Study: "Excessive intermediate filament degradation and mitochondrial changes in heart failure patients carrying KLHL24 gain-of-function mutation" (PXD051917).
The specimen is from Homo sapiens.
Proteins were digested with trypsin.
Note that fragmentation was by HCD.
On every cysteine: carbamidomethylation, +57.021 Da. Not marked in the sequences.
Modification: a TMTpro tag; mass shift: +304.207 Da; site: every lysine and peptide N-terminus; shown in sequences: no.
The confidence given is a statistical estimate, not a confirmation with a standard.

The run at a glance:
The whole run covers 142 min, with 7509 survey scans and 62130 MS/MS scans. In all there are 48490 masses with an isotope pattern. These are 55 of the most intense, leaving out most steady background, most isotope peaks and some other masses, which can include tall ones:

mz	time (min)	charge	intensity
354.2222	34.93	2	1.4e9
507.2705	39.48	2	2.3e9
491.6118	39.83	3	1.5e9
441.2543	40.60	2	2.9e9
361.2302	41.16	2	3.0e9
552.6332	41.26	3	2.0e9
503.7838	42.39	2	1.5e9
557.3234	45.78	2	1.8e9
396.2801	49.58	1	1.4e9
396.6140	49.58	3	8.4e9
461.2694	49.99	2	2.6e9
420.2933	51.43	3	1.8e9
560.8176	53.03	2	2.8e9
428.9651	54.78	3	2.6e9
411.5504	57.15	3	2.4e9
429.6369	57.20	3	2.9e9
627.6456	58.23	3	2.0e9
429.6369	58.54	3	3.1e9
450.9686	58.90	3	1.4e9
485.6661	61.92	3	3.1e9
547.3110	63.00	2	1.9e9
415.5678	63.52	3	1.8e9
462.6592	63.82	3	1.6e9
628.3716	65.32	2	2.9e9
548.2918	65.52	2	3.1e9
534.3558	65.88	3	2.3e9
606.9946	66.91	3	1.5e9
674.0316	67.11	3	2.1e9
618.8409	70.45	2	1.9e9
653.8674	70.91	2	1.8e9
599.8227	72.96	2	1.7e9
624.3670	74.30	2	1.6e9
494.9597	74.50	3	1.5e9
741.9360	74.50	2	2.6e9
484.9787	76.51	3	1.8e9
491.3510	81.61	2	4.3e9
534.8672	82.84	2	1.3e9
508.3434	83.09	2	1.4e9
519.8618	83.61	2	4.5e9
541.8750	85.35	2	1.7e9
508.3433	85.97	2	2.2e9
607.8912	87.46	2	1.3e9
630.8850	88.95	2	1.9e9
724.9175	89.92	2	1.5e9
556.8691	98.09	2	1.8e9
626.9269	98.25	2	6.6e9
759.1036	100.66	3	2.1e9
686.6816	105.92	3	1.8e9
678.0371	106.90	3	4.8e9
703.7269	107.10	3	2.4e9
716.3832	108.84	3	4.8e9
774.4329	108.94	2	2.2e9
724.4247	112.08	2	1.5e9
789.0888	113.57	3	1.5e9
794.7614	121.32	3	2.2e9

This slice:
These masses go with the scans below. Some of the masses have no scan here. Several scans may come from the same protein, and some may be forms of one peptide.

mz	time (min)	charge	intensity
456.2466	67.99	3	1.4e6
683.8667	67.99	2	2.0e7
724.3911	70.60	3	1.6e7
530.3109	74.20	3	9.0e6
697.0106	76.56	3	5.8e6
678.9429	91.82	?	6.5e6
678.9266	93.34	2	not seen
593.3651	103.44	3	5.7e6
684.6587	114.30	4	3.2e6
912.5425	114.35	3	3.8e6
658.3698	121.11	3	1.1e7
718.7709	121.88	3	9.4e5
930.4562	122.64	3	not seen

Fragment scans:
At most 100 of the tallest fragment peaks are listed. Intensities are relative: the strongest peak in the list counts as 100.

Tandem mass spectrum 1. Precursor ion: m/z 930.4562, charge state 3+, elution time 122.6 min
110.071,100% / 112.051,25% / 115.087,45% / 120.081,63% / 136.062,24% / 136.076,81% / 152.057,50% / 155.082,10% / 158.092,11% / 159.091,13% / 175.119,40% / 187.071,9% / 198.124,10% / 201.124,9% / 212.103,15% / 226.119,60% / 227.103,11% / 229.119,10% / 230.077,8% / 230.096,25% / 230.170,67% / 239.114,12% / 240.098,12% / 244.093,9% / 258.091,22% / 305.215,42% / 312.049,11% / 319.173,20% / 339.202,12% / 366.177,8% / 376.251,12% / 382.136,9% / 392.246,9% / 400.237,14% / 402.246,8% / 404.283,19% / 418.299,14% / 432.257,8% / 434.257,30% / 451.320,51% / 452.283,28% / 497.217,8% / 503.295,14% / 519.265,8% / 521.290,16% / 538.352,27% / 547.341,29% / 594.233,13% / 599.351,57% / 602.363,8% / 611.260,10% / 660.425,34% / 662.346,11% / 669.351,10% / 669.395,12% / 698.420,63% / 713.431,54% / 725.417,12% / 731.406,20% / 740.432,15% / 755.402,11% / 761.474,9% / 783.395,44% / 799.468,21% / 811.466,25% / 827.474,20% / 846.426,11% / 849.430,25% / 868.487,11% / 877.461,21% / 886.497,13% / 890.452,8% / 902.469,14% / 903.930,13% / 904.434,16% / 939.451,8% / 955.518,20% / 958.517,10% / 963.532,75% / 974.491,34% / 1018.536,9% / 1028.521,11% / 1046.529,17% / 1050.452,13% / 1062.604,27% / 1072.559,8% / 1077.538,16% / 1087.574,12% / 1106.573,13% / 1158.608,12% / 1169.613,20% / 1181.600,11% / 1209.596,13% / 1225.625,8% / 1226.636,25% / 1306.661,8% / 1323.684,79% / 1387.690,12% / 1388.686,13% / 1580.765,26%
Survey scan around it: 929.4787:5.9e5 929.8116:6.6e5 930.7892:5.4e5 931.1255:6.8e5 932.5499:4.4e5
Leading candidate: FFVTSCYPCPGPNMNPIALGSR (confident, 99%)
From: BCAS3 microtubule associated cell migration factor (BCAS3, Q9H6U6)
Fragment ions:
175.12 → y_1
319.17 → y_3
432.26 → y_4
503.30 → y_5
713.43 → y_7
827.47 → y_8
958.52 → y_9
1072.56 → y_10
1169.61 → y_11
1226.64 → y_12
1323.68 → y_13
662.35 → y_13^2
1580.77 → y_15
452.28 → b_1
599.35 → b_2
698.42 → b_3
799.47 → b_4
886.50 → b_5
1046.53 → b_6
1209.60 → b_7
158.09 → y_1-NH3
868.49 → b_5-H2O
1028.52 → b_6-H2O
1018.54 → a_6
1181.60 → a_7
366.18 → PGPN internal
497.22 → PGPNM internal
611.26 → PGPNMN internal
120.08 → immonium F
136.08 → immonium Y
305.22 → intact tag

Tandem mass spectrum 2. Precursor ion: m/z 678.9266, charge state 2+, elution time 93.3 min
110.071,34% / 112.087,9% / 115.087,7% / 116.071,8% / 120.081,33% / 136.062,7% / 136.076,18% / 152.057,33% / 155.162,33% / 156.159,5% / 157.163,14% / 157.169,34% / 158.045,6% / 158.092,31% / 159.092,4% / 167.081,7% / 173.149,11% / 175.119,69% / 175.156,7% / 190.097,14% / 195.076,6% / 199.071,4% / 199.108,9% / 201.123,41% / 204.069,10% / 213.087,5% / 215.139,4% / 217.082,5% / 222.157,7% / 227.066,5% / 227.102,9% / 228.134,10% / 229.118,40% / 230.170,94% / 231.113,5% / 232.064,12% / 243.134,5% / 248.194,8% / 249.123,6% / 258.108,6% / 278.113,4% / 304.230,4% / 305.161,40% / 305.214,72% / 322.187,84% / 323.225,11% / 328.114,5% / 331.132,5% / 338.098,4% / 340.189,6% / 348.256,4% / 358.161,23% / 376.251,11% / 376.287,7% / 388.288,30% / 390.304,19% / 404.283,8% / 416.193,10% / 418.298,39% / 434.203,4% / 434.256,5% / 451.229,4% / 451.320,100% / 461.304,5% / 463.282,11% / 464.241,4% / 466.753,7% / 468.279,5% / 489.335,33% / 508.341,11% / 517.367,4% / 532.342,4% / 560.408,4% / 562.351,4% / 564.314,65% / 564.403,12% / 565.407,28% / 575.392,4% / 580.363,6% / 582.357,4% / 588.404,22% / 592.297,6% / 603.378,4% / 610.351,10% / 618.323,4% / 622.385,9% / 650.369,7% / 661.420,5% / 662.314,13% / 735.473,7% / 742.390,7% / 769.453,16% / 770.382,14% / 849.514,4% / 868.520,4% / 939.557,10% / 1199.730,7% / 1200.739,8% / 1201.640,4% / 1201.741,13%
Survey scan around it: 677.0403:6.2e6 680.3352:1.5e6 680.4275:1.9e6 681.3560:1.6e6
Leading candidate: IAVFNGK (confident, 99%)
From: G/T mismatch-specific thymine DNA glycosylase (TDG, Q13569)
Fragment ions:
451.32 → y_1
508.34 → y_2
622.39 → y_3
769.45 → y_4
868.52 → y_5
939.56 → y_6
418.30 → b_1
489.34 → b_2
588.40 → b_3
735.47 → b_4
849.51 → b_5
390.30 → a_1
560.41 → a_3
120.08 → immonium F
305.21 → intact tag

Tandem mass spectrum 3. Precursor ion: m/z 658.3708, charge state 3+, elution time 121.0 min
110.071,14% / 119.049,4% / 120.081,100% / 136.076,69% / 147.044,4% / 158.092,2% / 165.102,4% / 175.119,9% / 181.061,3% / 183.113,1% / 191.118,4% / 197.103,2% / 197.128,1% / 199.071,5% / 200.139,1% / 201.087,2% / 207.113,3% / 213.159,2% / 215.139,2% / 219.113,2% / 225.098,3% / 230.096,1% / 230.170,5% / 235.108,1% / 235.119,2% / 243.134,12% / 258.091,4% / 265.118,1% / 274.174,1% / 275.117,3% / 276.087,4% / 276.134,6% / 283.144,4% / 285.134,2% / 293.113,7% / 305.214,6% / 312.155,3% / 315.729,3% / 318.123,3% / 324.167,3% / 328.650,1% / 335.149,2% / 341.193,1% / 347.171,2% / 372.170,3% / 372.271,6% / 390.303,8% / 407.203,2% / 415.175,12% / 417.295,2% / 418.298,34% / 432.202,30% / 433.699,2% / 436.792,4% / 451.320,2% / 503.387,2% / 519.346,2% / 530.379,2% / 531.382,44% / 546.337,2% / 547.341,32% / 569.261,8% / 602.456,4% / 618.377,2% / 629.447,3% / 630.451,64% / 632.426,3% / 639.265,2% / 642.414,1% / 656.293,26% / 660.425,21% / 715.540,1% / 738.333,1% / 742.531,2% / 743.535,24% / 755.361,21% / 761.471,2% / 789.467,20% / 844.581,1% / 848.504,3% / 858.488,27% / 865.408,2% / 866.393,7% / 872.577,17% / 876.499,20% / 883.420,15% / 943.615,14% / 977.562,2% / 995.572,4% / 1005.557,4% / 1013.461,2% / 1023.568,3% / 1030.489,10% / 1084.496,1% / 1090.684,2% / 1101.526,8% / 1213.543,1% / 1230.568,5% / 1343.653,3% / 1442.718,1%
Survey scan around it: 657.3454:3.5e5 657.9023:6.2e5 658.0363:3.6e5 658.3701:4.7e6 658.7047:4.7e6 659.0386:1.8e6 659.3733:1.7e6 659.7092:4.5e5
Leading candidate: LLVLEAFQVSHPCR (confident, 99%)
From: Maleylacetoacetate isomerase (GSTZ1, O43708)
Fragment ions:
175.12 → y_1
335.15 → y_2
432.20 → y_3
569.26 → y_4
285.13 → y_4^2
656.29 → y_5
328.65 → y_5^2
755.36 → y_6
883.42 → y_7
1030.49 → y_8
1101.53 → y_9
1230.57 → y_10
1343.65 → y_11
1442.72 → y_12
418.30 → b_1
531.38 → b_2
630.45 → b_3
743.54 → b_4
872.58 → b_5
943.62 → b_6
1090.68 → b_7
158.09 → y_1-NH3
318.12 → y_2-NH3
415.18 → y_3-NH3
639.27 → y_5-NH3
738.33 → y_6-NH3
865.41 → y_7-H2O
866.39 → y_7-NH3
433.70 → y_7-NH3^2
1013.46 → y_8-NH3
1084.50 → y_9-NH3
1213.54 → y_10-NH3
390.30 → a_1
503.39 → a_2
602.46 → a_3
715.54 → a_4
844.58 → a_5
191.12 → AF-CO internal
197.10 → SH-CO internal
201.09 → EA internal
213.16 → LV internal
215.14 → LE-CO internal
219.11 → AF internal
225.10 → SH internal
230.10 → PC-CO internal
235.12 → HP internal
243.13 → LE internal
258.09 → PC internal
276.13 → FQ internal
324.17 → VSH internal
347.17 → AFQ internal
110.07 → immonium H
120.08 → immonium F
305.21 → intact tag

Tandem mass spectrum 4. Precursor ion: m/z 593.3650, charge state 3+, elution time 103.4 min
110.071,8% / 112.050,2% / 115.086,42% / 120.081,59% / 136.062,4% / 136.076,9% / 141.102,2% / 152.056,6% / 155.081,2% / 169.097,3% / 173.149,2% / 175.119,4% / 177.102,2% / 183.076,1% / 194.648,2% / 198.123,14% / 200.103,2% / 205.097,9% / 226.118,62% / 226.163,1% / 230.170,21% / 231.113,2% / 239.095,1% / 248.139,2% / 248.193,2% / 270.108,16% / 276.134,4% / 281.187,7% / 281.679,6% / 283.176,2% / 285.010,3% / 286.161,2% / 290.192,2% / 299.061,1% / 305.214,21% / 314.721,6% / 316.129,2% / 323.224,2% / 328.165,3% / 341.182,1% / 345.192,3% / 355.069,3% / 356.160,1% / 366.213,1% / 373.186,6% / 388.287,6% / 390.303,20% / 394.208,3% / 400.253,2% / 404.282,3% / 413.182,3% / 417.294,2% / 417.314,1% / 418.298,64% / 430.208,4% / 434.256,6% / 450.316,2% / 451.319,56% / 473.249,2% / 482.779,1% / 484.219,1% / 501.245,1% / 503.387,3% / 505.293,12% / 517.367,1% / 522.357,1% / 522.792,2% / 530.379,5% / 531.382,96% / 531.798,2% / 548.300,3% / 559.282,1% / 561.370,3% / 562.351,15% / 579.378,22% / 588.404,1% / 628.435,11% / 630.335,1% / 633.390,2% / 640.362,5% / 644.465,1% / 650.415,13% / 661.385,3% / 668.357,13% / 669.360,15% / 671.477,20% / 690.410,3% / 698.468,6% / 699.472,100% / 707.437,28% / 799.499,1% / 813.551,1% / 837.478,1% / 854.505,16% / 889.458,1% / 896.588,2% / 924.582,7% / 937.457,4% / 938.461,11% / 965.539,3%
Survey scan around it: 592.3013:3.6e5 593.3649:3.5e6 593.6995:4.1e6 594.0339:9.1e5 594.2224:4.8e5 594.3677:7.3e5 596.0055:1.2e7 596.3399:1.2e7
Leading candidate: ILPAPQFGAQK (confident, 99%)
From: BCAS3 microtubule associated cell migration factor (BCAS3, Q9H6U6)
Fragment ions:
451.32 → y_1
226.16 → y_1^2
579.38 → y_2
290.19 → y_2^2
650.42 → y_3
707.44 → y_4
854.51 → y_5
418.30 → b_1
531.38 → b_2
628.44 → b_3
699.47 → b_4
924.58 → b_6
561.37 → y_2-H2O
562.35 → y_2-NH3
281.68 → y_2-NH3^2
633.39 → y_3-NH3
690.41 → y_4-NH3
837.48 → y_5-NH3
965.54 → y_6-NH3
531.80 → y_7-NH3^2
390.30 → a_1
503.39 → a_2
671.48 → a_4
896.59 → a_6
141.10 → PA-CO internal
169.10 → PA internal
177.10 → FG-CO internal
198.12 → PQ-CO internal
200.10 → AQ internal
205.10 → FG internal
226.12 → PQ internal
248.14 → QF-CO internal
276.13 → QF internal
373.19 → PQF internal
394.21 → PAPQ internal
430.21 → PQFG internal
501.25 → PQFGA internal
120.08 → immonium F
305.21 → intact tag

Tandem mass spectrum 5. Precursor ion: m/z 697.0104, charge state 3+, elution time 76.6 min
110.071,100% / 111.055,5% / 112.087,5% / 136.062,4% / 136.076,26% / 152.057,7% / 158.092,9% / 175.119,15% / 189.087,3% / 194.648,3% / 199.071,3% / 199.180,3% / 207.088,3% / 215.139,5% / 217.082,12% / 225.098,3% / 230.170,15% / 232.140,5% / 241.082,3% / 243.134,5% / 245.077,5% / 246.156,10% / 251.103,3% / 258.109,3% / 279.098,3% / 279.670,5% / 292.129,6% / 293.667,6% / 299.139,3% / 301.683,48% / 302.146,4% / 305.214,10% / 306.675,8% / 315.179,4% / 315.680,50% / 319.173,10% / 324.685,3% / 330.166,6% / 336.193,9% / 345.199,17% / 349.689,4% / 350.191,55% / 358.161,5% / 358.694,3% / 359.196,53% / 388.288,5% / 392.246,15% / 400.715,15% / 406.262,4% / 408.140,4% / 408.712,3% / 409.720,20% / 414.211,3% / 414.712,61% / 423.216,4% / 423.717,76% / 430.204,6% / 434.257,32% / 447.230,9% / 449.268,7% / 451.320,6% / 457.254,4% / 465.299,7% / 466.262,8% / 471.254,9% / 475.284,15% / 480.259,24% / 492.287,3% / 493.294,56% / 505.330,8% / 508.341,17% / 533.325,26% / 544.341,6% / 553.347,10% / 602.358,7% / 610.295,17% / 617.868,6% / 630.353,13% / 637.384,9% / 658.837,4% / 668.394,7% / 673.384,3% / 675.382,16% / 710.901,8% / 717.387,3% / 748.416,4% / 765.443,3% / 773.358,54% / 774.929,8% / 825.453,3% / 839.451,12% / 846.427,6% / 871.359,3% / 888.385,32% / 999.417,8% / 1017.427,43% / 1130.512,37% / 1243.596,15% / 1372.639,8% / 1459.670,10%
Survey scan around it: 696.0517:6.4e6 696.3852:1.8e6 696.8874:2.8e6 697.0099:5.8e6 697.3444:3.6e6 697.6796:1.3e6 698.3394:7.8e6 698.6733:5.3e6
Leading candidate: STHSELLEDYYQSGR (confident, 99%)
From: ATP-binding cassette sub-family D member 3 (ABCD3, P28288)
Fragment ions:
175.12 → y_1
232.14 → y_2
319.17 → y_3
447.23 → y_4
610.30 → y_5
773.36 → y_6
888.39 → y_7
1017.43 → y_8
1130.51 → y_9
1243.60 → y_10
1372.64 → y_11
1459.67 → y_12
392.25 → b_1
493.29 → b_2
630.35 → b_3
315.68 → b_3^2
717.39 → b_4
359.20 → b_4^2
846.43 → b_5
423.72 → b_5^2
480.26 → b_6^2
658.84 → b_9^2
158.09 → y_1-NH3
302.15 → y_3-NH3
430.20 → y_4-NH3
871.36 → y_7-NH3
999.42 → y_8-H2O
475.28 → b_2-H2O
306.68 → b_3-H2O^2
350.19 → b_4-H2O^2
414.71 → b_5-H2O^2
471.25 → b_6-H2O^2
465.30 → a_2
602.36 → a_3
189.09 → SE-CO internal
199.07 → SE-H2O internal
207.09 → HS-H2O internal
215.14 → EL-CO internal
217.08 → SE internal
225.10 → HS internal
243.13 → EL internal
245.08 → ED internal
251.10 → DY-CO internal
279.10 → DY internal
292.13 → YQ internal
330.17 → SEL internal
358.16 → LED internal
408.14 → EDY internal
110.07 → immonium H
112.09 → immonium R-NH3
136.08 → immonium Y
305.21 → intact tag

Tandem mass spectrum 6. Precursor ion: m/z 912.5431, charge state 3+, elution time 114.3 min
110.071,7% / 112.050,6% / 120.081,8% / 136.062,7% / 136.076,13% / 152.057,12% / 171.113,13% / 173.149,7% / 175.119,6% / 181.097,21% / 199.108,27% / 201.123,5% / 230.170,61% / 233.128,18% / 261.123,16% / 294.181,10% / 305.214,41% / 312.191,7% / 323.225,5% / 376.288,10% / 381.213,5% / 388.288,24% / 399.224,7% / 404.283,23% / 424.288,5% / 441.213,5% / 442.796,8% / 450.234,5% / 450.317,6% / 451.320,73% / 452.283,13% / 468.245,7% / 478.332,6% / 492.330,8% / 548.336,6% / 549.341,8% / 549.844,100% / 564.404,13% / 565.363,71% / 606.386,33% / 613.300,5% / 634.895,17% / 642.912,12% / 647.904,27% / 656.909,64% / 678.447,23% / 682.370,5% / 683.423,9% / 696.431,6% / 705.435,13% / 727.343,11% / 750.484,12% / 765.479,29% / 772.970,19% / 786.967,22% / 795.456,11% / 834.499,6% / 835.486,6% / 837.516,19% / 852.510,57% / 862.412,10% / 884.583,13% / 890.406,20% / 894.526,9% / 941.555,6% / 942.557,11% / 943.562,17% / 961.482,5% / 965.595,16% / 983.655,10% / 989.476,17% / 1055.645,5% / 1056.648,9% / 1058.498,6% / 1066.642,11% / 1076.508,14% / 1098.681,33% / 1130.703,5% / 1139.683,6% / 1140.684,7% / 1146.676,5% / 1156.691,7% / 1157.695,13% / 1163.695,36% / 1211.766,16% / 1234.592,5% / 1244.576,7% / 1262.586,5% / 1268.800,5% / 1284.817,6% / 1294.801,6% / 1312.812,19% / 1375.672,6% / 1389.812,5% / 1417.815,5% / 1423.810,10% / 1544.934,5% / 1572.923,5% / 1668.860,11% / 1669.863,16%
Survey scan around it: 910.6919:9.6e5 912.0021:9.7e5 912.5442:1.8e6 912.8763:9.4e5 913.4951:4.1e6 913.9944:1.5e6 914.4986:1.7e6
Leading candidate: FKVDLTPYPTISSINK (confident, 99%)
From: Maleylacetoacetate isomerase (GSTZ1, O43708)
Fragment ions:
451.32 → y_1
565.36 → y_2
678.45 → y_3
765.48 → y_4
852.51 → y_5
965.60 → y_6
1066.64 → y_7
1163.70 → y_8
1423.81 → y_10
452.28 → b_1
884.58 → b_2
442.80 → b_2^2
983.66 → b_3
492.33 → b_3^2
1098.68 → b_4
549.84 → b_4^2
1211.77 → b_5
606.39 → b_5^2
1312.81 → b_6
656.91 → b_6^2
705.44 → b_7^2
1572.92 → b_8
786.97 → b_8^2
835.49 → b_9^2
942.56 → b_11^2
548.34 → y_2-NH3
834.50 → y_5-H2O
1146.68 → y_8-NH3
1294.80 → b_6-H2O
647.90 → b_6-H2O^2
696.43 → b_7-H2O^2
424.29 → a_1
1284.82 → a_6
1544.93 → a_8
171.11 → TP-CO internal
181.10 → TP-H2O internal
199.11 → TP internal
201.12 → IS internal
233.13 → PY-CO internal
261.12 → PY internal
294.18 → LTP-H2O internal
312.19 → LTP internal
399.22 → PTIS internal
120.08 → immonium F
136.08 → immonium Y
305.21 → intact tag

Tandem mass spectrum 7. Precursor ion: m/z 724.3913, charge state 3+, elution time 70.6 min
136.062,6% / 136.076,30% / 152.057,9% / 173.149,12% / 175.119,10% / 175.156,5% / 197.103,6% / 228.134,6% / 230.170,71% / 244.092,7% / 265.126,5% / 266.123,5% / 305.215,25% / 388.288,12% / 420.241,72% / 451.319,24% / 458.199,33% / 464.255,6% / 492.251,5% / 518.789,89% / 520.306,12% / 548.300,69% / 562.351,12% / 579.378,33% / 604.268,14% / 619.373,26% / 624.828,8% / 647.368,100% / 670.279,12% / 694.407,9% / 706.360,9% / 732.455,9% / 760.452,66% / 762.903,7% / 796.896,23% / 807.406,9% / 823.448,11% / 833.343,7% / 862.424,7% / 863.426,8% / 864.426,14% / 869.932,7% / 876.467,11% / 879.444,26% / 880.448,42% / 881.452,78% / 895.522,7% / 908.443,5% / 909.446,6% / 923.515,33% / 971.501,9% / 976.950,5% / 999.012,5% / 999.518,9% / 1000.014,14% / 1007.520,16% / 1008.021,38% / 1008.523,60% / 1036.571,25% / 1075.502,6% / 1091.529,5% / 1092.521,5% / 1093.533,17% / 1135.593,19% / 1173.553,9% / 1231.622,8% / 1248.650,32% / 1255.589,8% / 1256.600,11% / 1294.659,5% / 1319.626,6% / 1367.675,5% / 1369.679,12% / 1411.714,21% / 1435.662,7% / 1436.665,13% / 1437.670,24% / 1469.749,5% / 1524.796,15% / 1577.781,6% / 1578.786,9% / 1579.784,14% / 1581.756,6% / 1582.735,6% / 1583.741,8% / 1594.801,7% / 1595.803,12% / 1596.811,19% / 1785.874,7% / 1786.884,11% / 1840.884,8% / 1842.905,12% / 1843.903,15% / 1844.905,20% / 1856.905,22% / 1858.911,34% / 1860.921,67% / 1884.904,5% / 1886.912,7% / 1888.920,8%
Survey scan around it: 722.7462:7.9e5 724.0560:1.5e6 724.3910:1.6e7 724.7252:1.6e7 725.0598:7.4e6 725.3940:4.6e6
Leading candidate: DQVIYPDGREDQK (confident, 99%)
From: ATP-binding cassette sub-family D member 3 (ABCD3, P28288)
Fragment ions:
451.32 → y_1
579.38 → y_2
694.41 → y_3
823.45 → y_4
1036.57 → y_6
518.79 → y_6^2
1248.65 → y_8
624.83 → y_8^2
1411.71 → y_9
706.36 → y_9^2
1524.80 → y_10
762.90 → y_10^2
876.47 → y_12^2
420.24 → b_1
548.30 → b_2
647.37 → b_3
760.45 → b_4
923.52 → b_5
1135.59 → b_7
796.90 → b_11^2
562.35 → y_2-NH3
1231.62 → y_8-NH3
520.31 → a_2
619.37 → a_3
732.46 → a_4
895.52 → a_5
228.13 → QV internal
244.09 → DQ internal
458.20 → DGRE internal
670.28 → PDGRED internal
136.08 → immonium Y
305.22 → intact tag

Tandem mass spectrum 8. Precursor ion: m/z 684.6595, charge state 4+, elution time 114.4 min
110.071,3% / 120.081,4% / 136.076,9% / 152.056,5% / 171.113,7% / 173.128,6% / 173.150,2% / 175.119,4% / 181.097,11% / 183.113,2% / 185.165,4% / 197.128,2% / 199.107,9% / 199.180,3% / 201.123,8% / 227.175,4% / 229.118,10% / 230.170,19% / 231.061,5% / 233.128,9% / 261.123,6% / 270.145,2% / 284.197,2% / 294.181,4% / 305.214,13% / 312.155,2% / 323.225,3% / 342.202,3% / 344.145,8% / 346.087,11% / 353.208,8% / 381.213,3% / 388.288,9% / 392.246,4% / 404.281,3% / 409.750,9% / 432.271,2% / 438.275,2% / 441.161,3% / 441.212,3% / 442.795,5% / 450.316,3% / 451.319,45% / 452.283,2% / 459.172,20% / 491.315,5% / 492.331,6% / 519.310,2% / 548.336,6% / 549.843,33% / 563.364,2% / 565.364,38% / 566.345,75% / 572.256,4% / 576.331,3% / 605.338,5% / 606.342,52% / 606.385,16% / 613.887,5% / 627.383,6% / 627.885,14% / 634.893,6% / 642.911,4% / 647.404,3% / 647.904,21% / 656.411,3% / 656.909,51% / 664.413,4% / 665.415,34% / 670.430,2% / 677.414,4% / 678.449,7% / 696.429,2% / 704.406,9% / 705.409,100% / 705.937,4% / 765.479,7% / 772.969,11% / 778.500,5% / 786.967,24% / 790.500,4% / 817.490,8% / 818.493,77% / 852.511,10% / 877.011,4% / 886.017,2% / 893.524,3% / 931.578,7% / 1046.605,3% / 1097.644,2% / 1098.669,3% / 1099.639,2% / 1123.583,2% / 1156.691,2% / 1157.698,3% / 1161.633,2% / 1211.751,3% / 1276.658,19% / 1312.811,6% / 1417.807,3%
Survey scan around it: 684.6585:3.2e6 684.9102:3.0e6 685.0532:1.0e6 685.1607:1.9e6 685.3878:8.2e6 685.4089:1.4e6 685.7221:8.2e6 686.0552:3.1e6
The same neutral mass as scan 6, in a different charge state and at about the same time. Recurring here: scan 6's b_6, b_6^2, b_8^2, y_1, y_2, y_3, y_4 and y_5.
Leading candidate: FKVDLTPYPTISSINK (confident, 99%)
From: Maleylacetoacetate isomerase (GSTZ1, O43708)
Fragment ions:
451.32 → y_1
565.36 → y_2
678.45 → y_3
765.48 → y_4
852.51 → y_5
452.28 → b_1
442.80 → b_2^2
492.33 → b_3^2
549.84 → b_4^2
606.39 → b_5^2
1312.81 → b_6
656.91 → b_6^2
786.97 → b_8^2
886.02 → b_10^2
548.34 → y_2-NH3
647.90 → b_6-H2O^2
696.43 → b_7-H2O^2
877.01 → b_10-H2O^2
647.40 → KVD internal
120.08 → immonium F
136.08 → immonium Y
305.21 → intact tag
Another precursor seems to contribute: SVDVILDDDLVDK [z=3] - b_2 491.32, y_2 566.35, b_3 606.34, y_3 665.42, b_4 705.41, y_4 778.50, b_5 818.49, y_5 893.52, b_6 931.58, b_7 1046.61, y_7 1123.58, b_8 1161.63, b_9 1276.66

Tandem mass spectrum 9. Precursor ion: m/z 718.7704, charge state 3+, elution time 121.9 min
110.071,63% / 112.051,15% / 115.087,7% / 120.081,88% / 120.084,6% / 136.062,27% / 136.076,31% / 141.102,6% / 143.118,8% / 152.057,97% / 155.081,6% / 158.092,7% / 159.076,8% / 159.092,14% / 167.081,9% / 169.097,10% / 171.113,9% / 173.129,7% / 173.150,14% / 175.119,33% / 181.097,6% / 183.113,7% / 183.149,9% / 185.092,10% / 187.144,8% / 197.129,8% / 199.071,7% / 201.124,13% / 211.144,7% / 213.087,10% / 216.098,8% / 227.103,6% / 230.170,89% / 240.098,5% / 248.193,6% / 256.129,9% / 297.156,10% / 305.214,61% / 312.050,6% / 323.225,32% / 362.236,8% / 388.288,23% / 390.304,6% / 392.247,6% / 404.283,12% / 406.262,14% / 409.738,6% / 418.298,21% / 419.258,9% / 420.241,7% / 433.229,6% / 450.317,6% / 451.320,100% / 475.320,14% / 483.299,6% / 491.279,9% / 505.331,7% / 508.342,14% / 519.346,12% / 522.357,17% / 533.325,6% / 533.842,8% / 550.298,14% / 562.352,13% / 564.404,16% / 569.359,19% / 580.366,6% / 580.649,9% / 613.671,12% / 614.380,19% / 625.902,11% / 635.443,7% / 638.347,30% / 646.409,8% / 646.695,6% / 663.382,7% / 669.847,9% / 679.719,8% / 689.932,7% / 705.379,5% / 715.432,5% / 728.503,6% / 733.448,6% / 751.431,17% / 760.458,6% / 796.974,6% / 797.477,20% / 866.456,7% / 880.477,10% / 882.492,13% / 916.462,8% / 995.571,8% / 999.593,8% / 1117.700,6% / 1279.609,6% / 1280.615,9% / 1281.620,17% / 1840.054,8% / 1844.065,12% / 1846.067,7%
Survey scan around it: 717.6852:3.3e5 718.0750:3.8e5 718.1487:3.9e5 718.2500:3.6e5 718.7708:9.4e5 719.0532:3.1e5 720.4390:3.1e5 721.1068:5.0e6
Leading candidate: TLFTDLFEKK (possible, 55%)
From: Casein kinase I isoform gamma-1 (CSNK1G1, Q9HCP0), if the peptide is right
Fragment ions:
451.32 → y_1
580.37 → y_4^2
406.26 → b_1
519.35 → b_2
882.49 → b_5
995.57 → b_6
120.08 → immonium F
305.21 → intact tag

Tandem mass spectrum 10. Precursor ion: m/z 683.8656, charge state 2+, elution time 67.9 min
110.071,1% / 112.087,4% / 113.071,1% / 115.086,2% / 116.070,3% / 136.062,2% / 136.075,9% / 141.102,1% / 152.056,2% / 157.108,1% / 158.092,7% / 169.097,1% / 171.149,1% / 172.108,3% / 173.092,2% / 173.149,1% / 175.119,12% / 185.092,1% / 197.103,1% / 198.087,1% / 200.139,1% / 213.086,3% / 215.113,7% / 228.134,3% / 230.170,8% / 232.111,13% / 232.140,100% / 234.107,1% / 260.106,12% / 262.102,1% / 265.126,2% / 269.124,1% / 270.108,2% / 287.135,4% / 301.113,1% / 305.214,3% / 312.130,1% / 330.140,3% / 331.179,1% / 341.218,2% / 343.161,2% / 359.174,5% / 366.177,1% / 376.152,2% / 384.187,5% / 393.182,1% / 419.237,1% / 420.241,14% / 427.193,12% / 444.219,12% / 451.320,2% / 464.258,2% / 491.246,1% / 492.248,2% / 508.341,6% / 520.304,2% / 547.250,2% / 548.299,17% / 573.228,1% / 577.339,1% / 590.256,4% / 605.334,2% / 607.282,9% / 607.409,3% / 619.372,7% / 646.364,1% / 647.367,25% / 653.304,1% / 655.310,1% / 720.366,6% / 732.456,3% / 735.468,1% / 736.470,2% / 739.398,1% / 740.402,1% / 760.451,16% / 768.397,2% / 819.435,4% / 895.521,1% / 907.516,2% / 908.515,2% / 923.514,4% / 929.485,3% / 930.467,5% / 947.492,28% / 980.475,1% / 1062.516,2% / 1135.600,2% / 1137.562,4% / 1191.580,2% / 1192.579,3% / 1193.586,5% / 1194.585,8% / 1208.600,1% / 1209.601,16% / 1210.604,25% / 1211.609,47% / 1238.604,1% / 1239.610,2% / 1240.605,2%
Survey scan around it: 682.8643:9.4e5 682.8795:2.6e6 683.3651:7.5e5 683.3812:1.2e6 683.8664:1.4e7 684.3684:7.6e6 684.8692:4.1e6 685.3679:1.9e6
Relative to scan 7, this peptide measures about 804.44 Da lighter. Recurring here: that scan's b_1, b_2, b_3, b_4, b_5 and b_7. Shifted by that mass: that scan's y_6 to 232.14 (y_2 here), y_8 to 444.22 (y_4 here), y_9 to 607.28 (y_5 here), y_10 to 720.37 (y_6 here).
Leading candidate: DQVIYPDGR (confident, 99%)
From: ATP-binding cassette sub-family D member 3 (ABCD3, P28288)
Fragment ions:
175.12 → y_1
232.14 → y_2
444.22 → y_4
607.28 → y_5
720.37 → y_6
819.44 → y_7
947.49 → y_8
420.24 → b_1
548.30 → b_2
647.37 → b_3
760.45 → b_4
923.51 → b_5
1135.60 → b_7
157.11 → y_1-H2O
158.09 → y_1-NH3
215.11 → y_2-NH3
330.14 → y_3-NH3
427.19 → y_4-NH3
590.26 → y_5-NH3
929.49 → y_8-H2O
930.47 → y_8-NH3
520.30 → a_2
619.37 → a_3
732.46 → a_4
895.52 → a_5
185.09 → PD-CO internal
200.14 → QV-CO internal
213.09 → PD internal
228.13 → QV internal
270.11 → PDG internal
341.22 → QVI internal
376.15 → YPD internal
112.09 → immonium R-NH3
136.08 → immonium Y
305.21 → intact tag

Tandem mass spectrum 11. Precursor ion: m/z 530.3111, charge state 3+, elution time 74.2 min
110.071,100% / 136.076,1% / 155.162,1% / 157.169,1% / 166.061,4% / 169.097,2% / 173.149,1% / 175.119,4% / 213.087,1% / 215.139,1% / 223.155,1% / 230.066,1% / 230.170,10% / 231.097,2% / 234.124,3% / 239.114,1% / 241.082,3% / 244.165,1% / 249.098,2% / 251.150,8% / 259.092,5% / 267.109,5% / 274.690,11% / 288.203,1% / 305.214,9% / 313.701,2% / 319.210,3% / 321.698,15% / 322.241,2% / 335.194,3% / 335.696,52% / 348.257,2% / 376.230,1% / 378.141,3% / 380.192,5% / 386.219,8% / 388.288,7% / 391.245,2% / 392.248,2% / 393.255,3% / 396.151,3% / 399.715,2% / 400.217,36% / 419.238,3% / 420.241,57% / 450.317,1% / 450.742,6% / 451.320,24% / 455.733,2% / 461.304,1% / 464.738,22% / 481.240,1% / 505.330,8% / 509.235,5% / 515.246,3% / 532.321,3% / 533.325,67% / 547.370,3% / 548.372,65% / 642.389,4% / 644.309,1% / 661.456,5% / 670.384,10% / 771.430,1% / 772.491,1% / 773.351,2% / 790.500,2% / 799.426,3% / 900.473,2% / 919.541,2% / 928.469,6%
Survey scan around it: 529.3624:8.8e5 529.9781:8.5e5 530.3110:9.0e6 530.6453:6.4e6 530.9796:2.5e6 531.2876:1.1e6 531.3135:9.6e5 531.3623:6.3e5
Leading candidate: DIHEELPK (confident, 99%)
From: Guanine nucleotide-binding protein-like 3 (GNL3, Q9BVP2)
Fragment ions:
451.32 → y_1
548.37 → y_2
274.69 → y_2^2
661.46 → y_3
790.50 → y_4
919.54 → y_5
420.24 → b_1
533.33 → b_2
670.38 → b_3
335.70 → b_3^2
799.43 → b_4
400.22 → b_4^2
928.47 → b_5
464.74 → b_5^2
772.49 → y_4-H2O
455.73 → b_5-H2O^2
392.25 → a_1
505.33 → a_2
642.39 → a_3
771.43 → a_4
900.47 → a_5
223.16 → IH-CO internal
231.10 → EE-CO internal
239.11 → HE-CO internal
241.08 → EE-H2O internal
249.10 → HE-H2O internal
251.15 → IH internal
259.09 → EE internal
267.11 → HE internal
378.14 → HEE-H2O internal
380.19 → IHE internal
396.15 → HEE internal
509.24 → IHEE internal
110.07 → immonium H
305.21 → intact tag

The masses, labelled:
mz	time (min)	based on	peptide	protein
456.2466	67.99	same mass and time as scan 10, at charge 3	DQVIYPDGR	ABCD3
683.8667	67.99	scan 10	DQVIYPDGR	ABCD3
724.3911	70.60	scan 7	DQVIYPDGREDQK	ABCD3
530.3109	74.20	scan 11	DIHEELPK	GNL3
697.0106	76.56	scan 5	STHSELLEDYYQSGR	ABCD3
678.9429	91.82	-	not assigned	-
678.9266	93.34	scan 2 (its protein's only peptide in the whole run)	IAVFNGK	TDG (rests on one peptide)
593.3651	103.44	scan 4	ILPAPQFGAQK	BCAS3
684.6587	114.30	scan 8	FKVDLTPYPTISSINK	GSTZ1
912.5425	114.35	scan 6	FKVDLTPYPTISSINK	GSTZ1
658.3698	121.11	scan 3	LLVLEAFQVSHPCR	GSTZ1
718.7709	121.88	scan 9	TLFTDLFEKK (uncertain)	CSNK1G1, if the peptide is right
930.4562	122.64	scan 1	FFVTSCYPCPGPNMNPIALGSR	BCAS3

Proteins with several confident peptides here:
- Scans 1 and 4: 2 peptides of BCAS3 microtubule associated cell migration factor (BCAS3, Q9H6U6). These scans cover residues 128-138 and 217-238 of its 928 residues.
- Scans 3, 6 and 8: 2 peptides of Maleylacetoacetate isomerase (GSTZ1, O43708). These scans cover residues 176-191 and 193-206 of its 216 residues.
- Scans 5, 7 and 10: 3 peptides of ATP-binding cassette sub-family D member 3 (ABCD3, P28288). These scans cover residues 348-362 and 521-533 of its 659 residues.